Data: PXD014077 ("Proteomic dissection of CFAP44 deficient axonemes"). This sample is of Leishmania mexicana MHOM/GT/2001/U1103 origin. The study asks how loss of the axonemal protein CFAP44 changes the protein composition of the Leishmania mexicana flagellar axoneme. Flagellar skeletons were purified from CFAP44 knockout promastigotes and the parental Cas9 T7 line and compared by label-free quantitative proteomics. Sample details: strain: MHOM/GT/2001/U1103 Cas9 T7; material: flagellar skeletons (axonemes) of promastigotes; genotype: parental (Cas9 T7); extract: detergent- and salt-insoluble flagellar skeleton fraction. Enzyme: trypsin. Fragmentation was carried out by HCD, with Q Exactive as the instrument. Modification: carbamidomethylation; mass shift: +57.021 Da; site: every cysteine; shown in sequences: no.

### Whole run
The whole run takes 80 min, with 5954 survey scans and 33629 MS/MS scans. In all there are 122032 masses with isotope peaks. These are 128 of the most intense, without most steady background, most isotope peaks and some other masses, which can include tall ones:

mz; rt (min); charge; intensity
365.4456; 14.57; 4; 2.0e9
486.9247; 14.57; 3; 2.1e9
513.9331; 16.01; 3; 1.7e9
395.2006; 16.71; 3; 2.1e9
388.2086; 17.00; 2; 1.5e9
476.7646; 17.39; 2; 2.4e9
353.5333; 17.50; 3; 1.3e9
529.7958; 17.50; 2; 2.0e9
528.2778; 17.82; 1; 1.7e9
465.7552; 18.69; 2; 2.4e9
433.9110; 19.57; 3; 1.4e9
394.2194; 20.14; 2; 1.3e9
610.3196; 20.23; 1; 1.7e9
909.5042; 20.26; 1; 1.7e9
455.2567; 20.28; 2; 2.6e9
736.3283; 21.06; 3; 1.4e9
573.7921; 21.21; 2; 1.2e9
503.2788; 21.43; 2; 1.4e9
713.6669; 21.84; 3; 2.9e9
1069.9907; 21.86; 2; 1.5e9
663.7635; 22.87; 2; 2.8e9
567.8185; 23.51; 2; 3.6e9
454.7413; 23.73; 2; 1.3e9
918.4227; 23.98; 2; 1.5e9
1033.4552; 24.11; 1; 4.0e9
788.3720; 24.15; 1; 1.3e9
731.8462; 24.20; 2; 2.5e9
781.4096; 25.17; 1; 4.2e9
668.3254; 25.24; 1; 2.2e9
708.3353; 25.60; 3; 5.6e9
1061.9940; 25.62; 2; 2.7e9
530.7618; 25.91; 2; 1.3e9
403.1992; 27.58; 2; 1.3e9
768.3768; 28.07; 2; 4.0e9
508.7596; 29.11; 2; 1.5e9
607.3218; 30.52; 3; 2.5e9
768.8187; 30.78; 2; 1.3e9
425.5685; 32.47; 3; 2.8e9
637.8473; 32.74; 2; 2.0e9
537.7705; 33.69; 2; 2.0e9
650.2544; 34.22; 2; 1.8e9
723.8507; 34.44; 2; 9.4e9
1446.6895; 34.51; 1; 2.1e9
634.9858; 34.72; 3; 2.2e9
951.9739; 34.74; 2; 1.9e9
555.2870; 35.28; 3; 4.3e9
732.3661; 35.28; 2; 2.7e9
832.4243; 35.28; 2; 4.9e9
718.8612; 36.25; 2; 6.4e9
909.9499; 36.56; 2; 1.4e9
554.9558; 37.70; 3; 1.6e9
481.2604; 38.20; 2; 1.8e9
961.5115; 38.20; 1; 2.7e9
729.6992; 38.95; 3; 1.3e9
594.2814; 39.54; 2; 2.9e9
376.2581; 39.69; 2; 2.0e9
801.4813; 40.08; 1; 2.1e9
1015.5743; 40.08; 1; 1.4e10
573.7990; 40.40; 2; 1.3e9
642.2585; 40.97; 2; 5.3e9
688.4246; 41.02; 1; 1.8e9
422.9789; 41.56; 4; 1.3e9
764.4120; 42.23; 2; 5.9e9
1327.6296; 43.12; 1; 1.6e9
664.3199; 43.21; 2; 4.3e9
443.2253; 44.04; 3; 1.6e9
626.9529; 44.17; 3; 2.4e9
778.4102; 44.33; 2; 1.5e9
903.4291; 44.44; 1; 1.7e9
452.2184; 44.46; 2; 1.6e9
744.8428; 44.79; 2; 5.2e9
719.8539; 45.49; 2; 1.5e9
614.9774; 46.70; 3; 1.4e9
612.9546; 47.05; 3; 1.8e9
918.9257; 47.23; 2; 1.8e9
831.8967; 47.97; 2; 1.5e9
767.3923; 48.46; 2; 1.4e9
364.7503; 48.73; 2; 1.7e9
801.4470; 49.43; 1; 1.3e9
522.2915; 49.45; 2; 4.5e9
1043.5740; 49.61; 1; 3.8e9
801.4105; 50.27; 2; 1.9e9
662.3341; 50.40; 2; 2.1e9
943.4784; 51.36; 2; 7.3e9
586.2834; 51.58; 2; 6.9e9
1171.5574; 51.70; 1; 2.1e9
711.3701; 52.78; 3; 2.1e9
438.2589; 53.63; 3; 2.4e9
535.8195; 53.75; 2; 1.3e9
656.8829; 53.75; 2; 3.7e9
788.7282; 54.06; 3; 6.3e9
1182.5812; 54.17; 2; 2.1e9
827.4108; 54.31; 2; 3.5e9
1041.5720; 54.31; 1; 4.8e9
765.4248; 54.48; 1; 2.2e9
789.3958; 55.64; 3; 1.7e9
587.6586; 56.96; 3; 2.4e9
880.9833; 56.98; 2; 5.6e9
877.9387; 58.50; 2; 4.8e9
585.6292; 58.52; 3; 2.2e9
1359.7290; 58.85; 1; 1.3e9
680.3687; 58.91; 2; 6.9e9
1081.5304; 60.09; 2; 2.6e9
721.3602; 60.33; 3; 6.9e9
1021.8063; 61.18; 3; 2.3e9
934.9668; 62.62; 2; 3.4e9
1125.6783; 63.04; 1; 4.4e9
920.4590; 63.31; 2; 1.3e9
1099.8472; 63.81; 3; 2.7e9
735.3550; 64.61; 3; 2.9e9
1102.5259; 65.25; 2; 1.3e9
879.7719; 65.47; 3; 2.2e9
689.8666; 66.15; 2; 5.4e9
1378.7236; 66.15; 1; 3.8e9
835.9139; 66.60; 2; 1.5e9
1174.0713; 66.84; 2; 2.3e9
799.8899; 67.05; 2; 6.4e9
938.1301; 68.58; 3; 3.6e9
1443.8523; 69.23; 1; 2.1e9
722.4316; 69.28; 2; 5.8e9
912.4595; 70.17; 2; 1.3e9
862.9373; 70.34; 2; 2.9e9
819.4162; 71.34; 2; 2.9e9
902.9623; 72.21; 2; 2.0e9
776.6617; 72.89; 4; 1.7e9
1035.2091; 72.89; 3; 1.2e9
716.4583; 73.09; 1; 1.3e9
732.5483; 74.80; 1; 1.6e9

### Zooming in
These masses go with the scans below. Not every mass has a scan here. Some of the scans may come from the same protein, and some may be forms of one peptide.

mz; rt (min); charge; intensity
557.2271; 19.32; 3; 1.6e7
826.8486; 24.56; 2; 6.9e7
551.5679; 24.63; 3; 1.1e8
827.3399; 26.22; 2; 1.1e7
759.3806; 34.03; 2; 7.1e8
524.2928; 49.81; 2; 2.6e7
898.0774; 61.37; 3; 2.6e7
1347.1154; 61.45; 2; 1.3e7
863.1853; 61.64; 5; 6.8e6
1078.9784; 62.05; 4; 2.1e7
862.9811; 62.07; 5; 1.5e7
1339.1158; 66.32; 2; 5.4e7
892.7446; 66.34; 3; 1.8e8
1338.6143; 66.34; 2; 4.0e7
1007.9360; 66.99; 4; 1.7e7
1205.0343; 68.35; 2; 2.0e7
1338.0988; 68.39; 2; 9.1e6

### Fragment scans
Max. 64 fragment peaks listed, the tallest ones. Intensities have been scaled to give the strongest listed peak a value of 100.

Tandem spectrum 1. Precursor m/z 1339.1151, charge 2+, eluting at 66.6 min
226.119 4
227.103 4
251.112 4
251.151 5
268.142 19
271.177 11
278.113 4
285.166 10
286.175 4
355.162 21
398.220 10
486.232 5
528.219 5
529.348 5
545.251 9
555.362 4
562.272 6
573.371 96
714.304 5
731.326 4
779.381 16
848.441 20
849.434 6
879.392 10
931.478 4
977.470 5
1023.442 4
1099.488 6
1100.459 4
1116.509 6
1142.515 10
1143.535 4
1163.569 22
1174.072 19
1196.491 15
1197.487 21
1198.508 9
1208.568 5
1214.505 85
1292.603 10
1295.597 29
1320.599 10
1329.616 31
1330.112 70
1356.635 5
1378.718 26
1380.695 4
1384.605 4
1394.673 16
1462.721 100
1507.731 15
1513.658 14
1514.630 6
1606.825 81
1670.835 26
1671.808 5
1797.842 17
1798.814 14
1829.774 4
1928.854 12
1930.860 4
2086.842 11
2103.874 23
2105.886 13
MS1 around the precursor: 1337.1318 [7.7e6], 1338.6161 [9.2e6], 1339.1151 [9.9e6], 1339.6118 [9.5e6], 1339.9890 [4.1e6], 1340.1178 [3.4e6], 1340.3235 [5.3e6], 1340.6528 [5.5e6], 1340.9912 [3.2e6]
Assignments:
| m/z | ion |
|---|---|
| 573.371 | y5 |
| 848.441 | y7 |
| 977.470 | y8 |
| 1163.569 | y10 |
| 1292.603 | y11 |
| 1462.721 | y13 |
| 1797.842 | y16 |
| 1928.854 | y17 |
| 285.166 | b2 |
| 562.272 | b4 |
| 879.392 | b6 |
| 1099.488 | b8 |
| 1214.505 | b9 |
| 1384.605 | b11 |
| 1513.658 | b12 |
| 2103.874 | b17 |
| 271.177 | y2-NH3 |
| 555.362 | y5-H2O |
| 268.142 | b2-NH3 |
| 545.251 | b4-NH3 |
| 731.326 | b5-NH3 |
| 1196.491 | b9-H2O |
| 1197.487 | b9-NH3 |
| 2086.842 | b17-NH3 |
| 1329.616 | p-H2O^2+ |
| 1330.112 | p-NH3^2+ |
| 278.113 | int(YN) |
| 286.175 | int(TAL) |
Top candidate: QRYNWMGYDGIESVECDTALLR picked at isotope +1
Posterior probability: 0.99
Protein: Uncharacterized protein (LMXM_19_1160, E9AS67)

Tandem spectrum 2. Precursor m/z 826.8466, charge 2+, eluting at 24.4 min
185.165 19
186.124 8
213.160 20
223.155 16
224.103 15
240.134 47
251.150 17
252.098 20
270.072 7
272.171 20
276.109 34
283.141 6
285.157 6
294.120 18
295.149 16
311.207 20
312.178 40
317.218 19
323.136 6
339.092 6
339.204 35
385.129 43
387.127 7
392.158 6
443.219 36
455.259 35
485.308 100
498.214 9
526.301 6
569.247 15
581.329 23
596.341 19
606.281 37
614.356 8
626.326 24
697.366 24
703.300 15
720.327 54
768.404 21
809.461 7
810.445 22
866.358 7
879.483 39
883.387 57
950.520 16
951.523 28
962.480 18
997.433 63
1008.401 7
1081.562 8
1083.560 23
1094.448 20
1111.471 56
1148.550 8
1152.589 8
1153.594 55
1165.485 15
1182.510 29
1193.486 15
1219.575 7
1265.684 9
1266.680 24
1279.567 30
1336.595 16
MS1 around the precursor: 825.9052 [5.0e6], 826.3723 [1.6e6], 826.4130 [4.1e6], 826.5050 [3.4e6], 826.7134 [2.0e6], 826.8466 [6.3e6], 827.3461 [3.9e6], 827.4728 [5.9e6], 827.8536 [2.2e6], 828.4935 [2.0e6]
Assignments:
| m/z | ion |
|---|---|
| 312.178 | y2 |
| 443.219 | y3 |
| 606.281 | y4 |
| 720.327 | y5 |
| 883.387 | y6 |
| 997.433 | y7 |
| 1111.471 | y8 |
| 1182.510 | y9 |
| 1279.567 | y10 |
| 1336.595 | y11 |
| 295.149 | y2-NH3 |
| 703.300 | y5-NH3 |
| 866.358 | y6-NH3 |
| 1094.448 | y8-NH3 |
| 1165.485 | y9-NH3 |
| 283.141 | int(PAN) |
| 392.158 | int(NNY) |
Top candidate: SDNGPANNYNYMHR
Posterior probability: 0.99
Protein: Uncharacterized protein (LMXM_19_1160, E9AS67)

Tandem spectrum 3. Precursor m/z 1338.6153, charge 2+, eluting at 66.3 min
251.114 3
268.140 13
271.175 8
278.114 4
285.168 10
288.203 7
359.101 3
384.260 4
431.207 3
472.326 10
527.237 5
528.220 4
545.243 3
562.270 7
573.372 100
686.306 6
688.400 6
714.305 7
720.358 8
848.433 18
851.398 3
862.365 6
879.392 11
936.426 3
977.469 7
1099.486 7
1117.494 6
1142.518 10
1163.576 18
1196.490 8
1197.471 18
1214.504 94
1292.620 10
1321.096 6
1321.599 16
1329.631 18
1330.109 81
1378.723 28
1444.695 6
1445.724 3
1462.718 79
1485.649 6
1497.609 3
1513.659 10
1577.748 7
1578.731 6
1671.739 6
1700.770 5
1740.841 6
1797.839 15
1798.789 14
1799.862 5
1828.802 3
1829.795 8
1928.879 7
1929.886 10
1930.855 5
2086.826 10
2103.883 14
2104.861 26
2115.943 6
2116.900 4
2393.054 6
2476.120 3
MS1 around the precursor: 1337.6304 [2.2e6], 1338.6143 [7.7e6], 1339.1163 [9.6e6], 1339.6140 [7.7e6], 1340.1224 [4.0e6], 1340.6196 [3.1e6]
Assignments:
| m/z | ion |
|---|---|
| 288.203 | y2 |
| 472.326 | y4 |
| 573.372 | y5 |
| 688.400 | y6 |
| 848.433 | y7 |
| 977.469 | y8 |
| 1163.576 | y10 |
| 1292.620 | y11 |
| 1462.718 | y13 |
| 1577.748 | y14 |
| 1740.841 | y15 |
| 1797.839 | y16 |
| 1928.879 | y17 |
| 285.168 | b2 |
| 562.270 | b4 |
| 879.392 | b6 |
| 936.426 | b7 |
| 1099.486 | b8 |
| 1214.504 | b9 |
| 1513.659 | b12 |
| 1828.802 | b15 |
| 2103.883 | b17 |
| 271.175 | y2-NH3 |
| 384.260 | y3-NH3 |
| 1444.695 | y13-H2O |
| 268.140 | b2-NH3 |
| 431.207 | b3-NH3 |
| 545.243 | b4-NH3 |
| 862.365 | b6-NH3 |
| 1196.490 | b9-H2O |
| 1197.471 | b9-NH3 |
| 2086.826 | b17-NH3 |
| 851.398 | a6 |
| 1329.631 | p-H2O^2+ |
| 1330.109 | p-NH3^2+ |
| 278.114 | int(YN) |
| 1929.886 | y17 M+1 |
Top candidate: QRYNWMGYDGIESVECDTALLR
Posterior probability: 0.99
Protein: Uncharacterized protein (LMXM_19_1160, E9AS67)

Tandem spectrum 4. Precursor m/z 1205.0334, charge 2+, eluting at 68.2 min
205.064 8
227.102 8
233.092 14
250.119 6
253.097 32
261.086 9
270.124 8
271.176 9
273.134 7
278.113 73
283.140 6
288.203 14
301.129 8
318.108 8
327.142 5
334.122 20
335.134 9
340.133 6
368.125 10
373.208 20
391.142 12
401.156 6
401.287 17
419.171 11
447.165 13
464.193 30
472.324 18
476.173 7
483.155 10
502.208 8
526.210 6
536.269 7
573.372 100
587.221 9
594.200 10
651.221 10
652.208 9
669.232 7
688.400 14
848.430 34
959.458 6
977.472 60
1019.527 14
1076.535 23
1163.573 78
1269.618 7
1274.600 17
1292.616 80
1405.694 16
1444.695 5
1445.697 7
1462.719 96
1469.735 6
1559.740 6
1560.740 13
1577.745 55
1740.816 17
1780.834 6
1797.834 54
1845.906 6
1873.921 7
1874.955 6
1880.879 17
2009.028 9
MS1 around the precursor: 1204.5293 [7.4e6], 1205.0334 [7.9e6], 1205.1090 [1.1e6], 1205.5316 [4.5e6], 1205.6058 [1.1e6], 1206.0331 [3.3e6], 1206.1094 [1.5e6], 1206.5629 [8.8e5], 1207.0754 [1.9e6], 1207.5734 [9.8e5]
Assignments:
| m/z | ion |
|---|---|
| 288.203 | y2 |
| 401.287 | y3 |
| 472.324 | y4 |
| 573.372 | y5 |
| 688.400 | y6 |
| 848.430 | y7 |
| 977.472 | y8 |
| 1076.535 | y9 |
| 1163.573 | y10 |
| 1292.616 | y11 |
| 1405.694 | y12 |
| 1462.719 | y13 |
| 1577.745 | y14 |
| 1740.816 | y15 |
| 1797.834 | y16 |
| 278.113 | b2 |
| 464.193 | b3 |
| 271.176 | y2-NH3 |
| 959.458 | y8-H2O |
| 1274.600 | y11-H2O |
| 1445.697 | y13-NH3 |
| 1559.740 | y14-H2O |
| 1880.879 | y17-CH4SO |
| 261.086 | b2-NH3 |
| 447.165 | b3-NH3 |
| 594.200 | b4-NH3 |
| 651.221 | b5-NH3 |
| 250.119 | a2 |
| 205.064 | int(M[Oxidation]G) |
| 273.134 | int(NW-CO) |
| 301.129 | int(NW) |
| 334.122 | int(WM[Oxidation]) |
| 368.125 | int(M[Oxidation]GY) |
| 391.142 | int(WM[Oxidation]G) |
| 483.155 | int(M[Oxidation]GYD) |
| 1560.740 | y14-H2O M+1 |
Top candidate: YNWM[Oxidation]GYDGIESVECDTALLR picked at isotope +1
Posterior probability: 0.99
Protein: Uncharacterized protein (LMXM_19_1160, E9AS67)

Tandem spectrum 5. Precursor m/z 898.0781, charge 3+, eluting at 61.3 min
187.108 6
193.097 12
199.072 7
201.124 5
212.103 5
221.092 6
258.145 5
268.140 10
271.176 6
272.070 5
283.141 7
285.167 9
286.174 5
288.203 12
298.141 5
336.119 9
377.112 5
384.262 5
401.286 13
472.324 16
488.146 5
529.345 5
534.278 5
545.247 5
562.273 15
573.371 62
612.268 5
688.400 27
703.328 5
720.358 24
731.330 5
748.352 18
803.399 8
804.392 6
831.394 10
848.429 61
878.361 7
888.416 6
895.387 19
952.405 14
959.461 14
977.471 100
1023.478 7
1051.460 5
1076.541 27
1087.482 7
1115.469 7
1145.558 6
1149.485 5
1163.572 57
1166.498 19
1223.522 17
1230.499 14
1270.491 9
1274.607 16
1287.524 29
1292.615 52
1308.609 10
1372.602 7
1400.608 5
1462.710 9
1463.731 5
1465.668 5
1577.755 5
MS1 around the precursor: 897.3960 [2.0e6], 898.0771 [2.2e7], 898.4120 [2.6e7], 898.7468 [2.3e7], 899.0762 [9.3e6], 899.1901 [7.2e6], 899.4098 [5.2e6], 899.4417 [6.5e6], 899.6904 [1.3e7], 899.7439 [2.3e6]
Compared with scan 3, the neutral mass is about 16.00 Da heavier. The peaks in common include that scan's y5, y6, y7, y8, y10, y11, y13 and y14. Shifted by that mass: scan 3's b6 to 895.387, b7 to 952.405, b8 to 1115.469, b9 to 1230.499.
Assignments:
| m/z | ion |
|---|---|
| 288.203 | y2 |
| 401.286 | y3 |
| 472.324 | y4 |
| 573.371 | y5 |
| 688.400 | y6 |
| 848.429 | y7 |
| 977.471 | y8 |
| 1076.541 | y9 |
| 1163.572 | y10 |
| 1292.615 | y11 |
| 1462.710 | y13 |
| 1577.755 | y14 |
| 285.167 | b2 |
| 562.273 | b4 |
| 748.352 | b5 |
| 895.387 | b6 |
| 952.405 | b7 |
| 1115.469 | b8 |
| 1230.499 | b9 |
| 1287.524 | b10 |
| 1400.608 | b11 |
| 271.176 | y2-NH3 |
| 384.262 | y3-NH3 |
| 959.461 | y8-H2O |
| 1145.558 | y10-H2O |
| 1274.607 | y11-H2O |
| 268.140 | b2-NH3 |
| 545.247 | b4-NH3 |
| 731.330 | b5-NH3 |
| 831.394 | b6-CH4SO |
| 878.361 | b6-NH3 |
| 888.416 | b7-CH4SO |
| 1166.498 | b9-CH4SO |
| 1223.522 | b10-CH4SO |
| 1270.491 | b10-NH3 |
| 534.278 | a4 |
| 720.358 | a5 |
| 1087.482 | a8 |
| 1372.602 | a11 |
| 187.108 | int(SV) |
| 193.097 | int(GY-CO) |
| 221.092 | int(GY) |
| 286.174 | int(TAL) |
| 336.119 | int(GYD) |
| 377.112 | int(CDT) |
Top candidate: QRYNWM[Oxidation]GYDGIESVECDTALLR
Posterior probability: 0.99
Protein: Uncharacterized protein (LMXM_19_1160, E9AS67)

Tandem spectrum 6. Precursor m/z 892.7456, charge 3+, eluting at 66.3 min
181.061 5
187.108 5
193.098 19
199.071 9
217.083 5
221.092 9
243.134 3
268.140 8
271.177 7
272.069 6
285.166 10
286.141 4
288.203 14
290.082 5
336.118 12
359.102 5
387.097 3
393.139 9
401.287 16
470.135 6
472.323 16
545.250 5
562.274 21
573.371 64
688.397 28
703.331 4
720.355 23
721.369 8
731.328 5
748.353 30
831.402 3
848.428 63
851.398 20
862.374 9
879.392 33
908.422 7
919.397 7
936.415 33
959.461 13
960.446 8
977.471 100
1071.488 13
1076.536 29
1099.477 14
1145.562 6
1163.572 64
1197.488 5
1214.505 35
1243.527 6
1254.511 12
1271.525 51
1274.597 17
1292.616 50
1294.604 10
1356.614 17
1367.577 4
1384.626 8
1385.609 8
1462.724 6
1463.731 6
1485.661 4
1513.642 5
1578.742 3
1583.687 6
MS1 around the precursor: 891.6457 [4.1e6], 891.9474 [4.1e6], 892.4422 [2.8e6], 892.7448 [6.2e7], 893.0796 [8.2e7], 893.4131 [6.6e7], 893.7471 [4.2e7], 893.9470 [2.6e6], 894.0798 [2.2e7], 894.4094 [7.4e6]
The same neutral mass as scan 3, at another charge and at about the same time. Recurring here: that scan's y4, y5, y6, y7, y8, y10, y11 and y13.
Assignments:
| m/z | ion |
|---|---|
| 288.203 | y2 |
| 401.287 | y3 |
| 472.323 | y4 |
| 573.371 | y5 |
| 688.397 | y6 |
| 848.428 | y7 |
| 977.471 | y8 |
| 1076.536 | y9 |
| 1163.572 | y10 |
| 1292.616 | y11 |
| 1462.724 | y13 |
| 285.166 | b2 |
| 562.274 | b4 |
| 748.353 | b5 |
| 879.392 | b6 |
| 936.415 | b7 |
| 1099.477 | b8 |
| 1214.505 | b9 |
| 1271.525 | b10 |
| 1513.642 | b12 |
| 271.177 | y2-NH3 |
| 831.402 | y7-NH3 |
| 959.461 | y8-H2O |
| 960.446 | y8-NH3 |
| 1145.562 | y10-H2O |
| 268.140 | b2-NH3 |
| 545.250 | b4-NH3 |
| 731.328 | b5-NH3 |
| 1197.488 | b9-NH3 |
| 1367.577 | b11-NH3 |
| 720.355 | a5 |
| 851.398 | a6 |
| 908.422 | a7 |
| 1071.488 | a8 |
| 1243.527 | a10 |
| 1485.661 | a12 |
| 187.108 | int(SV) |
| 193.098 | int(GY-CO) |
| 199.071 | int(ES-H2O) |
| 217.083 | int(ES) |
| 221.092 | int(GY) |
| 243.134 | int(IE) |
| 272.069 | int(EC-H2O) |
| 286.141 | int(DGI) |
| 290.082 | int(EC) |
| 336.118 | int(GYD) |
| 393.139 | int(GYDG) |
| 1463.731 | y13 M+1 |
Top candidate: QRYNWMGYDGIESVECDTALLR
Posterior probability: 0.99
Protein: Uncharacterized protein (LMXM_19_1160, E9AS67)

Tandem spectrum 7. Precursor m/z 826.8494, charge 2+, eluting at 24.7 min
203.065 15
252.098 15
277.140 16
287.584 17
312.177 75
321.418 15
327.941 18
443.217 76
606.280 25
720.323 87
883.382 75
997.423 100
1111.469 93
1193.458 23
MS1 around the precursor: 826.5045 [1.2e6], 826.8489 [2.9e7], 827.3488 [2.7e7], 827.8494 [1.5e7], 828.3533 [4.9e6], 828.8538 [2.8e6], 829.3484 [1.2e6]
Same precursor as scan 2 and at about the same time. Recurring here: that scan's y2, y3, y4, y5, y6, y7 and y8.
Assignments:
| m/z | ion |
|---|---|
| 312.177 | y2 |
| 443.217 | y3 |
| 606.280 | y4 |
| 720.323 | y5 |
| 883.382 | y6 |
| 997.423 | y7 |
| 1111.469 | y8 |
| 203.065 | b2 |
Top candidate: SDNGPANNYNYMHR
Posterior probability: 0.99
Protein: Uncharacterized protein (LMXM_19_1160, E9AS67)

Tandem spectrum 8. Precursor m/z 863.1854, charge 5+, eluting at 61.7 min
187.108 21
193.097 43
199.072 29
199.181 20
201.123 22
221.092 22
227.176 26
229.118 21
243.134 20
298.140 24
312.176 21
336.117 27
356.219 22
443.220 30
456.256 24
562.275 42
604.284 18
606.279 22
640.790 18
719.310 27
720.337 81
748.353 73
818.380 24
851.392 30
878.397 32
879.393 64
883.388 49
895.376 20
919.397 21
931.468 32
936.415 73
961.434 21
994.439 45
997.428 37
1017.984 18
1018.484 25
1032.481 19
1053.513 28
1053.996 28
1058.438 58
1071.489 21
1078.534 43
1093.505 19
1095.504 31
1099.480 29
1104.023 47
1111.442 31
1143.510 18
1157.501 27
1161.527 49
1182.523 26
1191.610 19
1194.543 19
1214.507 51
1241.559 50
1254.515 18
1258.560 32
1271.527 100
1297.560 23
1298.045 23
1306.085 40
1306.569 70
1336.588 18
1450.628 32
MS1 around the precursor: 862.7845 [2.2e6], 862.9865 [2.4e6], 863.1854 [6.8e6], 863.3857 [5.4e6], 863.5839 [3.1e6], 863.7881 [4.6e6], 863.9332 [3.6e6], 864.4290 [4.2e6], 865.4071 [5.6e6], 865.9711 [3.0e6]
Assignments:
| m/z | ion |
|---|---|
| 312.176 | y2 |
| 443.220 | y3 |
| 606.279 | y4 |
| 883.388 | y6 |
| 997.428 | y7 |
| 1182.523 | y9 |
| 1336.588 | y11 |
| 1450.628 | y12 |
| 961.434 | y16^2+ |
| 1017.984 | y17^2+ |
| 1053.513 | y18^2+ |
| 1104.023 | y19^2+ |
| 1161.527 | y20^2+ |
| 1241.559 | y21^2+ |
| 1306.085 | y22^2+ |
| 562.275 | b4 |
| 748.353 | b5 |
| 879.393 | b6 |
| 936.415 | b7 |
| 1099.480 | b8 |
| 1214.507 | b9 |
| 1271.527 | b10 |
| 1095.504 | y19-NH3^2+ |
| 1297.560 | y22-NH3^2+ |
| 919.397 | b7-NH3 |
| 1254.515 | b10-NH3 |
| 1071.489 | a8 |
| 187.108 | int(SV) |
| 193.097 | int(GY-CO) |
| 199.181 | int(LL-CO) |
| 201.123 | int(VE-CO) |
| 221.092 | int(GY) |
| 227.176 | int(LL) |
| 229.118 | int(VE) |
| 243.134 | int(IE) |
| 336.117 | int(GYD) |
| 1018.484 | y17^2+ M+1 |
Top candidate: QRYNWMGYDGIESVECDTALLRSDNGPANNYNYMHR picked at isotope +2
Posterior probability: 0.98
Protein: Uncharacterized protein (LMXM_19_1160, E9AS67)

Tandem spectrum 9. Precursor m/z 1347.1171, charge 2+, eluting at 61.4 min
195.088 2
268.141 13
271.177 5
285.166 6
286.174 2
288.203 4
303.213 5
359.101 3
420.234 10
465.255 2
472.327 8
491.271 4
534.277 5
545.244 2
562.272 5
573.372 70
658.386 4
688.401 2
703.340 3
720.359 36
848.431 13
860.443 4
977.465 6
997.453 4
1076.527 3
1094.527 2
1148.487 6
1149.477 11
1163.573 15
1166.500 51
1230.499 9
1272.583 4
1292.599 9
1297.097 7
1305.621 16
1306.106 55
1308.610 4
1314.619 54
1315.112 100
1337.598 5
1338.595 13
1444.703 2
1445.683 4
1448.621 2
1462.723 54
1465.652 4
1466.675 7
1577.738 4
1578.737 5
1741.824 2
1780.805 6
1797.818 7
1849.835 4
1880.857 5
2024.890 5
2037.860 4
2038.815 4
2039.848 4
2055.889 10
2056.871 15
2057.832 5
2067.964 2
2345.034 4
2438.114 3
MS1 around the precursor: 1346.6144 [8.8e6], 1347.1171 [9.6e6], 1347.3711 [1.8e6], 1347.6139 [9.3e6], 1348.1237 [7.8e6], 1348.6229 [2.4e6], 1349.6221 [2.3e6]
Assignments:
| m/z | ion |
|---|---|
| 288.203 | y2 |
| 472.327 | y4 |
| 573.372 | y5 |
| 688.401 | y6 |
| 848.431 | y7 |
| 977.465 | y8 |
| 1076.527 | y9 |
| 1163.573 | y10 |
| 1292.599 | y11 |
| 703.340 | y12^2+ |
| 1462.723 | y13 |
| 1577.738 | y14 |
| 1797.818 | y16 |
| 285.166 | b2 |
| 562.272 | b4 |
| 1230.499 | b9 |
| 271.177 | y2-NH3 |
| 1444.703 | y13-H2O |
| 1445.683 | y13-NH3 |
| 1780.805 | y16-NH3 |
| 1880.857 | y17-CH4SO |
| 268.141 | b2-NH3 |
| 545.244 | b4-NH3 |
| 1166.500 | b9-CH4SO |
| 1465.652 | b12-CH4SO |
| 420.234 | a3 |
| 534.277 | a4 |
| 1337.598 | p-H2O^2+ |
| 286.174 | int(TAL) |
| 1578.737 | y14 M+1 |
Top candidate: QRYNWM[Oxidation]GYDGIESVECDTALLR picked at isotope +1
Posterior probability: 0.85
Next best: QRYNW[Oxidation]MGYDGIESVECDTALLR picked at isotope +1 - 0.10
Protein: Uncharacterized protein (LMXM_19_1160, E9AS67)

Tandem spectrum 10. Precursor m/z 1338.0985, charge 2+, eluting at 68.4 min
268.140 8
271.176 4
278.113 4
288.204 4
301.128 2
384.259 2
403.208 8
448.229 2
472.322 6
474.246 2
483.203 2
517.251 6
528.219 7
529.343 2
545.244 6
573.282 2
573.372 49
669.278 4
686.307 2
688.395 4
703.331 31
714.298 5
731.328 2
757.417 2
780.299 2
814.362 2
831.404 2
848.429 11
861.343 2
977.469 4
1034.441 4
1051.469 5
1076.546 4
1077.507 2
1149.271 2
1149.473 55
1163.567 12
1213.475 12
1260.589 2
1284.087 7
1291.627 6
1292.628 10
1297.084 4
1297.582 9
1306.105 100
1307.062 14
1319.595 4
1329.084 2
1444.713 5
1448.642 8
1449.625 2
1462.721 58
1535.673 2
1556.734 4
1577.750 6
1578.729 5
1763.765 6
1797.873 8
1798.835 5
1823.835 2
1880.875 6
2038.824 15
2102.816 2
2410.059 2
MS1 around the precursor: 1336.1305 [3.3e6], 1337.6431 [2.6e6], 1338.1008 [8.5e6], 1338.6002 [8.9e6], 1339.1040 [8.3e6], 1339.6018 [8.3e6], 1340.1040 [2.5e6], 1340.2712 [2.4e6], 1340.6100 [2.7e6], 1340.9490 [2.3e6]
Compared with scan 5, this peptide measures about 17.03 Da lighter. Recurring here: scan 5's y6, y7, y8, y9, y10, y11, y13 and y14. Shifted by that mass: that scan's b2 to 268.140, b4 to 545.244, b5 to 731.328, b9 to 1213.475.
Assignments:
| m/z | ion |
|---|---|
| 288.204 | y2 |
| 472.322 | y4 |
| 573.372 | y5 |
| 688.395 | y6 |
| 848.429 | y7 |
| 977.469 | y8 |
| 1076.546 | y9 |
| 1163.567 | y10 |
| 1292.628 | y11 |
| 1462.721 | y13 |
| 1577.750 | y14 |
| 268.140 | b2 |
| 545.244 | b4 |
| 731.328 | b5 |
| 1213.475 | b9 |
| 2102.816 | b17 |
| 271.176 | y2-NH3 |
| 384.259 | y3-NH3 |
| 831.404 | y7-NH3 |
| 1444.713 | y13-H2O |
| 1880.875 | y17-CH4SO |
| 528.219 | b4-NH3 |
| 714.298 | b5-NH3 |
| 814.362 | b6-CH4SO |
| 861.343 | b6-NH3 |
| 1034.441 | b8-CH4SO |
| 1149.473 | b9-CH4SO |
| 1763.765 | b15-CH4SO |
| 2038.824 | b17-CH4SO |
| 403.208 | a3 |
| 517.251 | a4 |
| 703.331 | a5 |
| 1306.105 | p-CH4SO^2+ |
| 1329.084 | p-H2O^2+ |
| 278.113 | int(YN) |
| 301.128 | int(NW) |
Top candidate: [Gln->pyro-Glu]-QRYNWM[Oxidation]GYDGIESVECDTALLR
Posterior probability: 0.99
Protein: Uncharacterized protein (LMXM_19_1160, E9AS67)

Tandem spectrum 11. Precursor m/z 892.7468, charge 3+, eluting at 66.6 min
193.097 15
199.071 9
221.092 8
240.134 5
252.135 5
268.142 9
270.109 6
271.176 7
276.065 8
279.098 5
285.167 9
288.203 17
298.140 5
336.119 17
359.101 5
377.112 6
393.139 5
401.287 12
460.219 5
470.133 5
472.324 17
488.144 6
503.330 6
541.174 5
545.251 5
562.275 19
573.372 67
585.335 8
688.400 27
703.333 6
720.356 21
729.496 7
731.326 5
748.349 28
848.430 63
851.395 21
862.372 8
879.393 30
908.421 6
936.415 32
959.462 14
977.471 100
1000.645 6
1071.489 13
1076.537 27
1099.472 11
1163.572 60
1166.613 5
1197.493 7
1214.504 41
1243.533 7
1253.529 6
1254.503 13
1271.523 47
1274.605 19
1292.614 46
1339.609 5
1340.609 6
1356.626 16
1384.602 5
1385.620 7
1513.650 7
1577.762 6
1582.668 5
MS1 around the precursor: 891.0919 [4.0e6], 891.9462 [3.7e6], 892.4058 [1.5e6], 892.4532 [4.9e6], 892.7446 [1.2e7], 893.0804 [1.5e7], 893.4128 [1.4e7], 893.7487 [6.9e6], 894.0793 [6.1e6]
The same neutral mass as scan 3, in a different charge state and at about the same time. Recurring here: that scan's y2, y4, y5, y6, y7, y8, y10 and y11.
Assignments:
| m/z | ion |
|---|---|
| 288.203 | y2 |
| 401.287 | y3 |
| 472.324 | y4 |
| 573.372 | y5 |
| 688.400 | y6 |
| 848.430 | y7 |
| 977.471 | y8 |
| 1076.537 | y9 |
| 1163.572 | y10 |
| 1292.614 | y11 |
| 285.167 | b2 |
| 562.275 | b4 |
| 748.349 | b5 |
| 879.393 | b6 |
| 936.415 | b7 |
| 1099.472 | b8 |
| 1214.504 | b9 |
| 1271.523 | b10 |
| 1384.602 | b11 |
| 1513.650 | b12 |
| 271.176 | y2-NH3 |
| 959.462 | y8-H2O |
| 268.142 | b2-NH3 |
| 545.251 | b4-NH3 |
| 731.326 | b5-NH3 |
| 862.372 | b6-NH3 |
| 1254.503 | b10-NH3 |
| 1582.668 | b13-H2O |
| 720.356 | a5 |
| 851.395 | a6 |
| 908.421 | a7 |
| 1071.489 | a8 |
| 1243.533 | a10 |
| 193.097 | int(GY-CO) |
| 221.092 | int(GY) |
| 276.065 | int(CD) |
| 279.098 | int(YD) |
| 336.119 | int(GYD) |
| 359.101 | int(CDT-H2O) |
| 377.112 | int(CDT) |
| 393.139 | int(GYDG) |
Top candidate: QRYNWMGYDGIESVECDTALLR
Posterior probability: 0.99
Protein: Uncharacterized protein (LMXM_19_1160, E9AS67)

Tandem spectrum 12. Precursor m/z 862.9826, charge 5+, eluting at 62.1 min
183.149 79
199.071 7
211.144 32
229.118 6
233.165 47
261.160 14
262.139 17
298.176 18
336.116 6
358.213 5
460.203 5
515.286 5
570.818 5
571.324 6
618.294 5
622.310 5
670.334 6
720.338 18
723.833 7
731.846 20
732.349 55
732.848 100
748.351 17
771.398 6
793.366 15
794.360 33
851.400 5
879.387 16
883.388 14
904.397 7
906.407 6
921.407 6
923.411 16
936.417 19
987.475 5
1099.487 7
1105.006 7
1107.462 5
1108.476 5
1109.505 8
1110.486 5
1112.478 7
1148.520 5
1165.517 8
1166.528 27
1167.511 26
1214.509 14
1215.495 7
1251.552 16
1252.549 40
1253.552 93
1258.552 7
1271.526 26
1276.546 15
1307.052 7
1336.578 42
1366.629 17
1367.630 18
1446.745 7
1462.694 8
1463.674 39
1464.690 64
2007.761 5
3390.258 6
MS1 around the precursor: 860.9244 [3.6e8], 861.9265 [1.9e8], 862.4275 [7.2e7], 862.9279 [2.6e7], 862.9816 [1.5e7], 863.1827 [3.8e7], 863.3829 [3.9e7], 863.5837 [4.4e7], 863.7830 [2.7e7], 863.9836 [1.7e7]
Against scan 11, the neutral mass is about 1634.66 Da heavier. Recurring here: scan 11's b5, b6, b7, b8, b9 and b10.
Assignments:
| m/z | ion |
|---|---|
| 720.338 | y5 |
| 883.388 | y6 |
| 1336.578 | y11 |
| 904.397 | y23^3+ |
| 748.351 | b5 |
| 879.387 | b6 |
| 936.417 | b7 |
| 1099.487 | b8 |
| 1214.509 | b9 |
| 1271.526 | b10 |
| 1251.552 | b21^2+ |
| 460.203 | b7-NH3^2+ |
| 851.400 | a6 |
Top candidate: QRYNWMGYDGIESVECDTALLRSDN[Deamidated]GPANNYNYMHR
Posterior probability: 0.70
Next best: QRYNWMGYDGIESVECDTALLRSDNGPANNYNYMHR picked at isotope +1 - 0.15
Protein: Uncharacterized protein (LMXM_19_1160, E9AS67)

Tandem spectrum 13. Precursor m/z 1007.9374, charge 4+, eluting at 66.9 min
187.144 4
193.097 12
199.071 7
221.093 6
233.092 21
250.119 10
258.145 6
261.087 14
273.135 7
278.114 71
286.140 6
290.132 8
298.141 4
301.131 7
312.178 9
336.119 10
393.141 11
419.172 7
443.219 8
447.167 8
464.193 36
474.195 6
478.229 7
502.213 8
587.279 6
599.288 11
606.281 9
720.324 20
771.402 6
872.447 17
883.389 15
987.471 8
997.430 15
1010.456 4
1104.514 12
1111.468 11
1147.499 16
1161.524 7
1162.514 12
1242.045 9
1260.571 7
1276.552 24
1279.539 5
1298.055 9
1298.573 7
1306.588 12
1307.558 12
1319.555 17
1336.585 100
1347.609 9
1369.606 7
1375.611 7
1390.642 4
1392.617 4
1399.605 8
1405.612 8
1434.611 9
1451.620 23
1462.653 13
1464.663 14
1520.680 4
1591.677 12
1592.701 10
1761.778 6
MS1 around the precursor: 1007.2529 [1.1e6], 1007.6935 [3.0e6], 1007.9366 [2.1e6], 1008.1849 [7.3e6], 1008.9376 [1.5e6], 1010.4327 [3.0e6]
Assignments:
| m/z | ion |
|---|---|
| 312.178 | y2 |
| 443.219 | y3 |
| 606.281 | y4 |
| 720.324 | y5 |
| 883.389 | y6 |
| 997.430 | y7 |
| 1111.468 | y8 |
| 1336.585 | y11 |
| 1451.620 | y12 |
| 1104.514 | y19^2+ |
| 1242.045 | y21^2+ |
| 1399.605 | y24^2+ |
| 1520.680 | y26^2+ |
| 278.114 | b2 |
| 464.193 | b3 |
| 1319.555 | y11-NH3 |
| 1298.055 | y22-NH3^2+ |
| 261.087 | b2-NH3 |
| 447.167 | b3-NH3 |
| 250.119 | a2 |
| 193.097 | int(GY-CO) |
| 221.093 | int(GY) |
| 273.135 | int(NW-CO) |
| 286.140 | int(DGI) |
| 301.131 | int(NW) |
| 336.119 | int(GYD) |
| 393.141 | int(GYDG) |
| 474.195 | int(RSDN[Deamidated]) |
Top candidate: YNWMGYDGIESVECDTALLRSDN[Deamidated]GPANNYNYMHR picked at isotope +2
Posterior probability: 0.90
Protein: Uncharacterized protein (LMXM_19_1160, E9AS67)

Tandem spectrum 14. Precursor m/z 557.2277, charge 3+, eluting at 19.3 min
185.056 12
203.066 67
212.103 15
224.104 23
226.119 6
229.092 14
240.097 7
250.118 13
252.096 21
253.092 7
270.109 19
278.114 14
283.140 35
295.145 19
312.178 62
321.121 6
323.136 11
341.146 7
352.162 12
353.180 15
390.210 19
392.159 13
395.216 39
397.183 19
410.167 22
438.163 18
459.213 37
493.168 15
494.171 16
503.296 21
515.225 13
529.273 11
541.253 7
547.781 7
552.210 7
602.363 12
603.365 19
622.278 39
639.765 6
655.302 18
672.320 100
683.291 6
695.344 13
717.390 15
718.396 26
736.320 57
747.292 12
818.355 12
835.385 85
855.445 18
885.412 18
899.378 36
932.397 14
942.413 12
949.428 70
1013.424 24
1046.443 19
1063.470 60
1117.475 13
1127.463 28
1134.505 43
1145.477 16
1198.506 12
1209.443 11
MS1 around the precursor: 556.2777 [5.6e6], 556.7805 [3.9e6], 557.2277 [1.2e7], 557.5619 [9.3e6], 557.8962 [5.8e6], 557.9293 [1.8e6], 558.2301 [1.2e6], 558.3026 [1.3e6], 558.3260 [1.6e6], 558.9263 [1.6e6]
Assignments:
| m/z | ion |
|---|---|
| 312.178 | y2 |
| 459.213 | y3 |
| 622.278 | y4 |
| 736.320 | y5 |
| 899.378 | y6 |
| 1013.424 | y7 |
| 1127.463 | y8 |
| 1198.506 | y9 |
| 203.066 | b2 |
| 395.216 | y3-CH4SO |
| 672.320 | y5-CH4SO |
| 835.385 | y6-CH4SO |
| 949.428 | y7-CH4SO |
| 1063.470 | y8-CH4SO |
| 1134.505 | y9-CH4SO |
| 639.765 | y10-NH3^2+ |
| 185.056 | b2-H2O |
| 226.119 | int(GPA) |
| 270.109 | int(N[Deamidated]GP) |
| 283.140 | int(PAN) |
| 341.146 | int(N[Deamidated]GPA) |
| 392.159 | int(NNY) |
| 397.183 | int(PANN) |
Top candidate: SDN[Deamidated]GPANNYNYM[Oxidation]HR
Posterior probability: 0.90
Protein: Uncharacterized protein (LMXM_19_1160, E9AS67)

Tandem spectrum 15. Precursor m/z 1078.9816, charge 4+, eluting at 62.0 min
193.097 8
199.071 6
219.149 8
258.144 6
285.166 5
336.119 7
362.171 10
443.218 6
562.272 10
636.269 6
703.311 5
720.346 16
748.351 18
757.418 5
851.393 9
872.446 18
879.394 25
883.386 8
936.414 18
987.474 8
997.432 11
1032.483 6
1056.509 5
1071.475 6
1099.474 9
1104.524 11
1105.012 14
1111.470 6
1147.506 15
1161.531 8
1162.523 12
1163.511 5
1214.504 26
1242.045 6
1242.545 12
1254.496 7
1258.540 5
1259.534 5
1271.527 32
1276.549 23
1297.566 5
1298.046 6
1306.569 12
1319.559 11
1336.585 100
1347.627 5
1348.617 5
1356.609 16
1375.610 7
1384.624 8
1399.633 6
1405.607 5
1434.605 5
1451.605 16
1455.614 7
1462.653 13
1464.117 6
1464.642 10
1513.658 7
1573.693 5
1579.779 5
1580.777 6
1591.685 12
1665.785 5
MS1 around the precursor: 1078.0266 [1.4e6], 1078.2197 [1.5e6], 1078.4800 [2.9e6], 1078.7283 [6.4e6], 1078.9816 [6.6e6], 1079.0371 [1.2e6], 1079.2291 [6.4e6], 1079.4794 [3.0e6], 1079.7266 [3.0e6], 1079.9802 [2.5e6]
Assignments:
| m/z | ion |
|---|---|
| 443.218 | y3 |
| 883.386 | y6 |
| 997.432 | y7 |
| 1111.470 | y8 |
| 1336.585 | y11 |
| 1451.605 | y12 |
| 1104.524 | y19^2+ |
| 1242.045 | y21^2+ |
| 1306.569 | y22^2+ |
| 1399.633 | y24^2+ |
| 1071.475 | y28^3+ |
| 285.166 | b2 |
| 562.272 | b4 |
| 748.351 | b5 |
| 879.394 | b6 |
| 936.414 | b7 |
| 1099.474 | b8 |
| 1214.504 | b9 |
| 1271.527 | b10 |
| 636.269 | b10^2+ |
| 1384.624 | b11 |
| 1513.658 | b12 |
| 1319.559 | y11-NH3 |
| 1297.566 | y22-H2O^2+ |
| 1298.046 | y22-NH3^2+ |
| 1455.614 | y25-NH3^2+ |
| 1254.496 | b10-NH3 |
| 1242.545 | b21-H2O^2+ |
| 1591.685 | b28-H2O^2+ |
| 851.393 | a6 |
| 1356.609 | a11 |
| 336.119 | int(GYD) |
Top candidate: QRYNWMGYDGIESVECDTALLRSDN[Deamidated]GPANNYNYMHR picked at isotope +2
Posterior probability: 0.90
Protein: Uncharacterized protein (LMXM_19_1160, E9AS67)

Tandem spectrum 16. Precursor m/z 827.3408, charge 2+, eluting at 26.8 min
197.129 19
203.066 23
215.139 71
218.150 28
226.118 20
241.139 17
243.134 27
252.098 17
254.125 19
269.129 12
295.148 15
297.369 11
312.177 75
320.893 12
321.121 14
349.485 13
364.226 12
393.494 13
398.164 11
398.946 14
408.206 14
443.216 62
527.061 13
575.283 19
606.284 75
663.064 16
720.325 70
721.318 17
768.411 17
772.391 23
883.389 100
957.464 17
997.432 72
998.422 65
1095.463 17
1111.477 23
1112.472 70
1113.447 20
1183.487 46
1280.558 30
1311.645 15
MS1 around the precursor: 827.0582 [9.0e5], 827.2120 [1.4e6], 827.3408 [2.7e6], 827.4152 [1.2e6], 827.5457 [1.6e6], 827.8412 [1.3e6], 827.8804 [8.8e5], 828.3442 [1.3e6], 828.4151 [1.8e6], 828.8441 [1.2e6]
Compared with scan 7, this peptide measures about 0.98 Da heavier. Recurring here: scan 7's b2, y2, y3, y4, y5, y6 and y7. Moved by the same mass: scan 7's y8 to 1112.472.
Assignments:
| m/z | ion |
|---|---|
| 312.177 | y2 |
| 443.216 | y3 |
| 606.284 | y4 |
| 720.325 | y5 |
| 883.389 | y6 |
| 997.432 | y7 |
| 1112.472 | y8 |
| 1183.487 | y9 |
| 1280.558 | y10 |
| 203.066 | b2 |
| 295.148 | y2-NH3 |
| 226.118 | int(GPA) |
Top candidate: SDNGPAN[Deamidated]NYNYMHR
Posterior probability: 0.55
Next best: SDNGPANN[Deamidated]YNYMHR - 0.35; SDN[Deamidated]GPANNYNYMHR - 0.05
Protein: Uncharacterized protein (LMXM_19_1160, E9AS67)

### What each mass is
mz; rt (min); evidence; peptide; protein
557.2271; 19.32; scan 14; SDN[Deamidated]GPANNYNYM[Oxidation]HR; Uncharacterized protein (E9AS67)
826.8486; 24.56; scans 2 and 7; SDNGPANNYNYMHR; Uncharacterized protein (E9AS67)
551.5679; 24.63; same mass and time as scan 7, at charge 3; SDNGPANNYNYMHR; Uncharacterized protein (E9AS67)
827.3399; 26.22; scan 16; SDNGPAN[Deamidated]NYNYMHR (site uncertain); Uncharacterized protein (E9AS67)
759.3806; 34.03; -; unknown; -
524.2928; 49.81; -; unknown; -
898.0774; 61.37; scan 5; QRYNWM[Oxidation]GYDGIESVECDTALLR; Uncharacterized protein (E9AS67)
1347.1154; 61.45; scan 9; QRYNWM[Oxidation]GYDGIESVECDTALLR picked at isotope +1 (site uncertain); Uncharacterized protein (E9AS67)
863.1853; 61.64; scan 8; QRYNWMGYDGIESVECDTALLRSDNGPANNYNYMHR picked at isotope +2; Uncharacterized protein (E9AS67)
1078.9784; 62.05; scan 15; QRYNWMGYDGIESVECDTALLRSDN[Deamidated]GPANNYNYMHR picked at isotope +2; Uncharacterized protein (E9AS67)
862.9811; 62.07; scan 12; QRYNWMGYDGIESVECDTALLRSDN[Deamidated]GPANNYNYMHR (uncertain); Uncharacterized protein (E9AS67)
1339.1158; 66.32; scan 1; QRYNWMGYDGIESVECDTALLR picked at isotope +1; Uncharacterized protein (E9AS67)
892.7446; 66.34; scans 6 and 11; QRYNWMGYDGIESVECDTALLR; Uncharacterized protein (E9AS67)
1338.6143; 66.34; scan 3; QRYNWMGYDGIESVECDTALLR; Uncharacterized protein (E9AS67)
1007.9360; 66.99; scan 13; YNWMGYDGIESVECDTALLRSDN[Deamidated]GPANNYNYMHR picked at isotope +2; Uncharacterized protein (E9AS67)
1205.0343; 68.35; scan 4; YNWM[Oxidation]GYDGIESVECDTALLR picked at isotope +1; Uncharacterized protein (E9AS67)
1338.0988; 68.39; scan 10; [Gln->pyro-Glu]-QRYNWM[Oxidation]GYDGIESVECDTALLR; Uncharacterized protein (E9AS67)

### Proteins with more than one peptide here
- Scans 1, 2, 3, 4, 5, 6, 7, 8, 9, 10, 11, 12, 13, 14, 15 and 16: 5 peptides of Uncharacterized protein (LMXM_19_1160, E9AS67). These scans cover residues 8-43 of its 369 residues.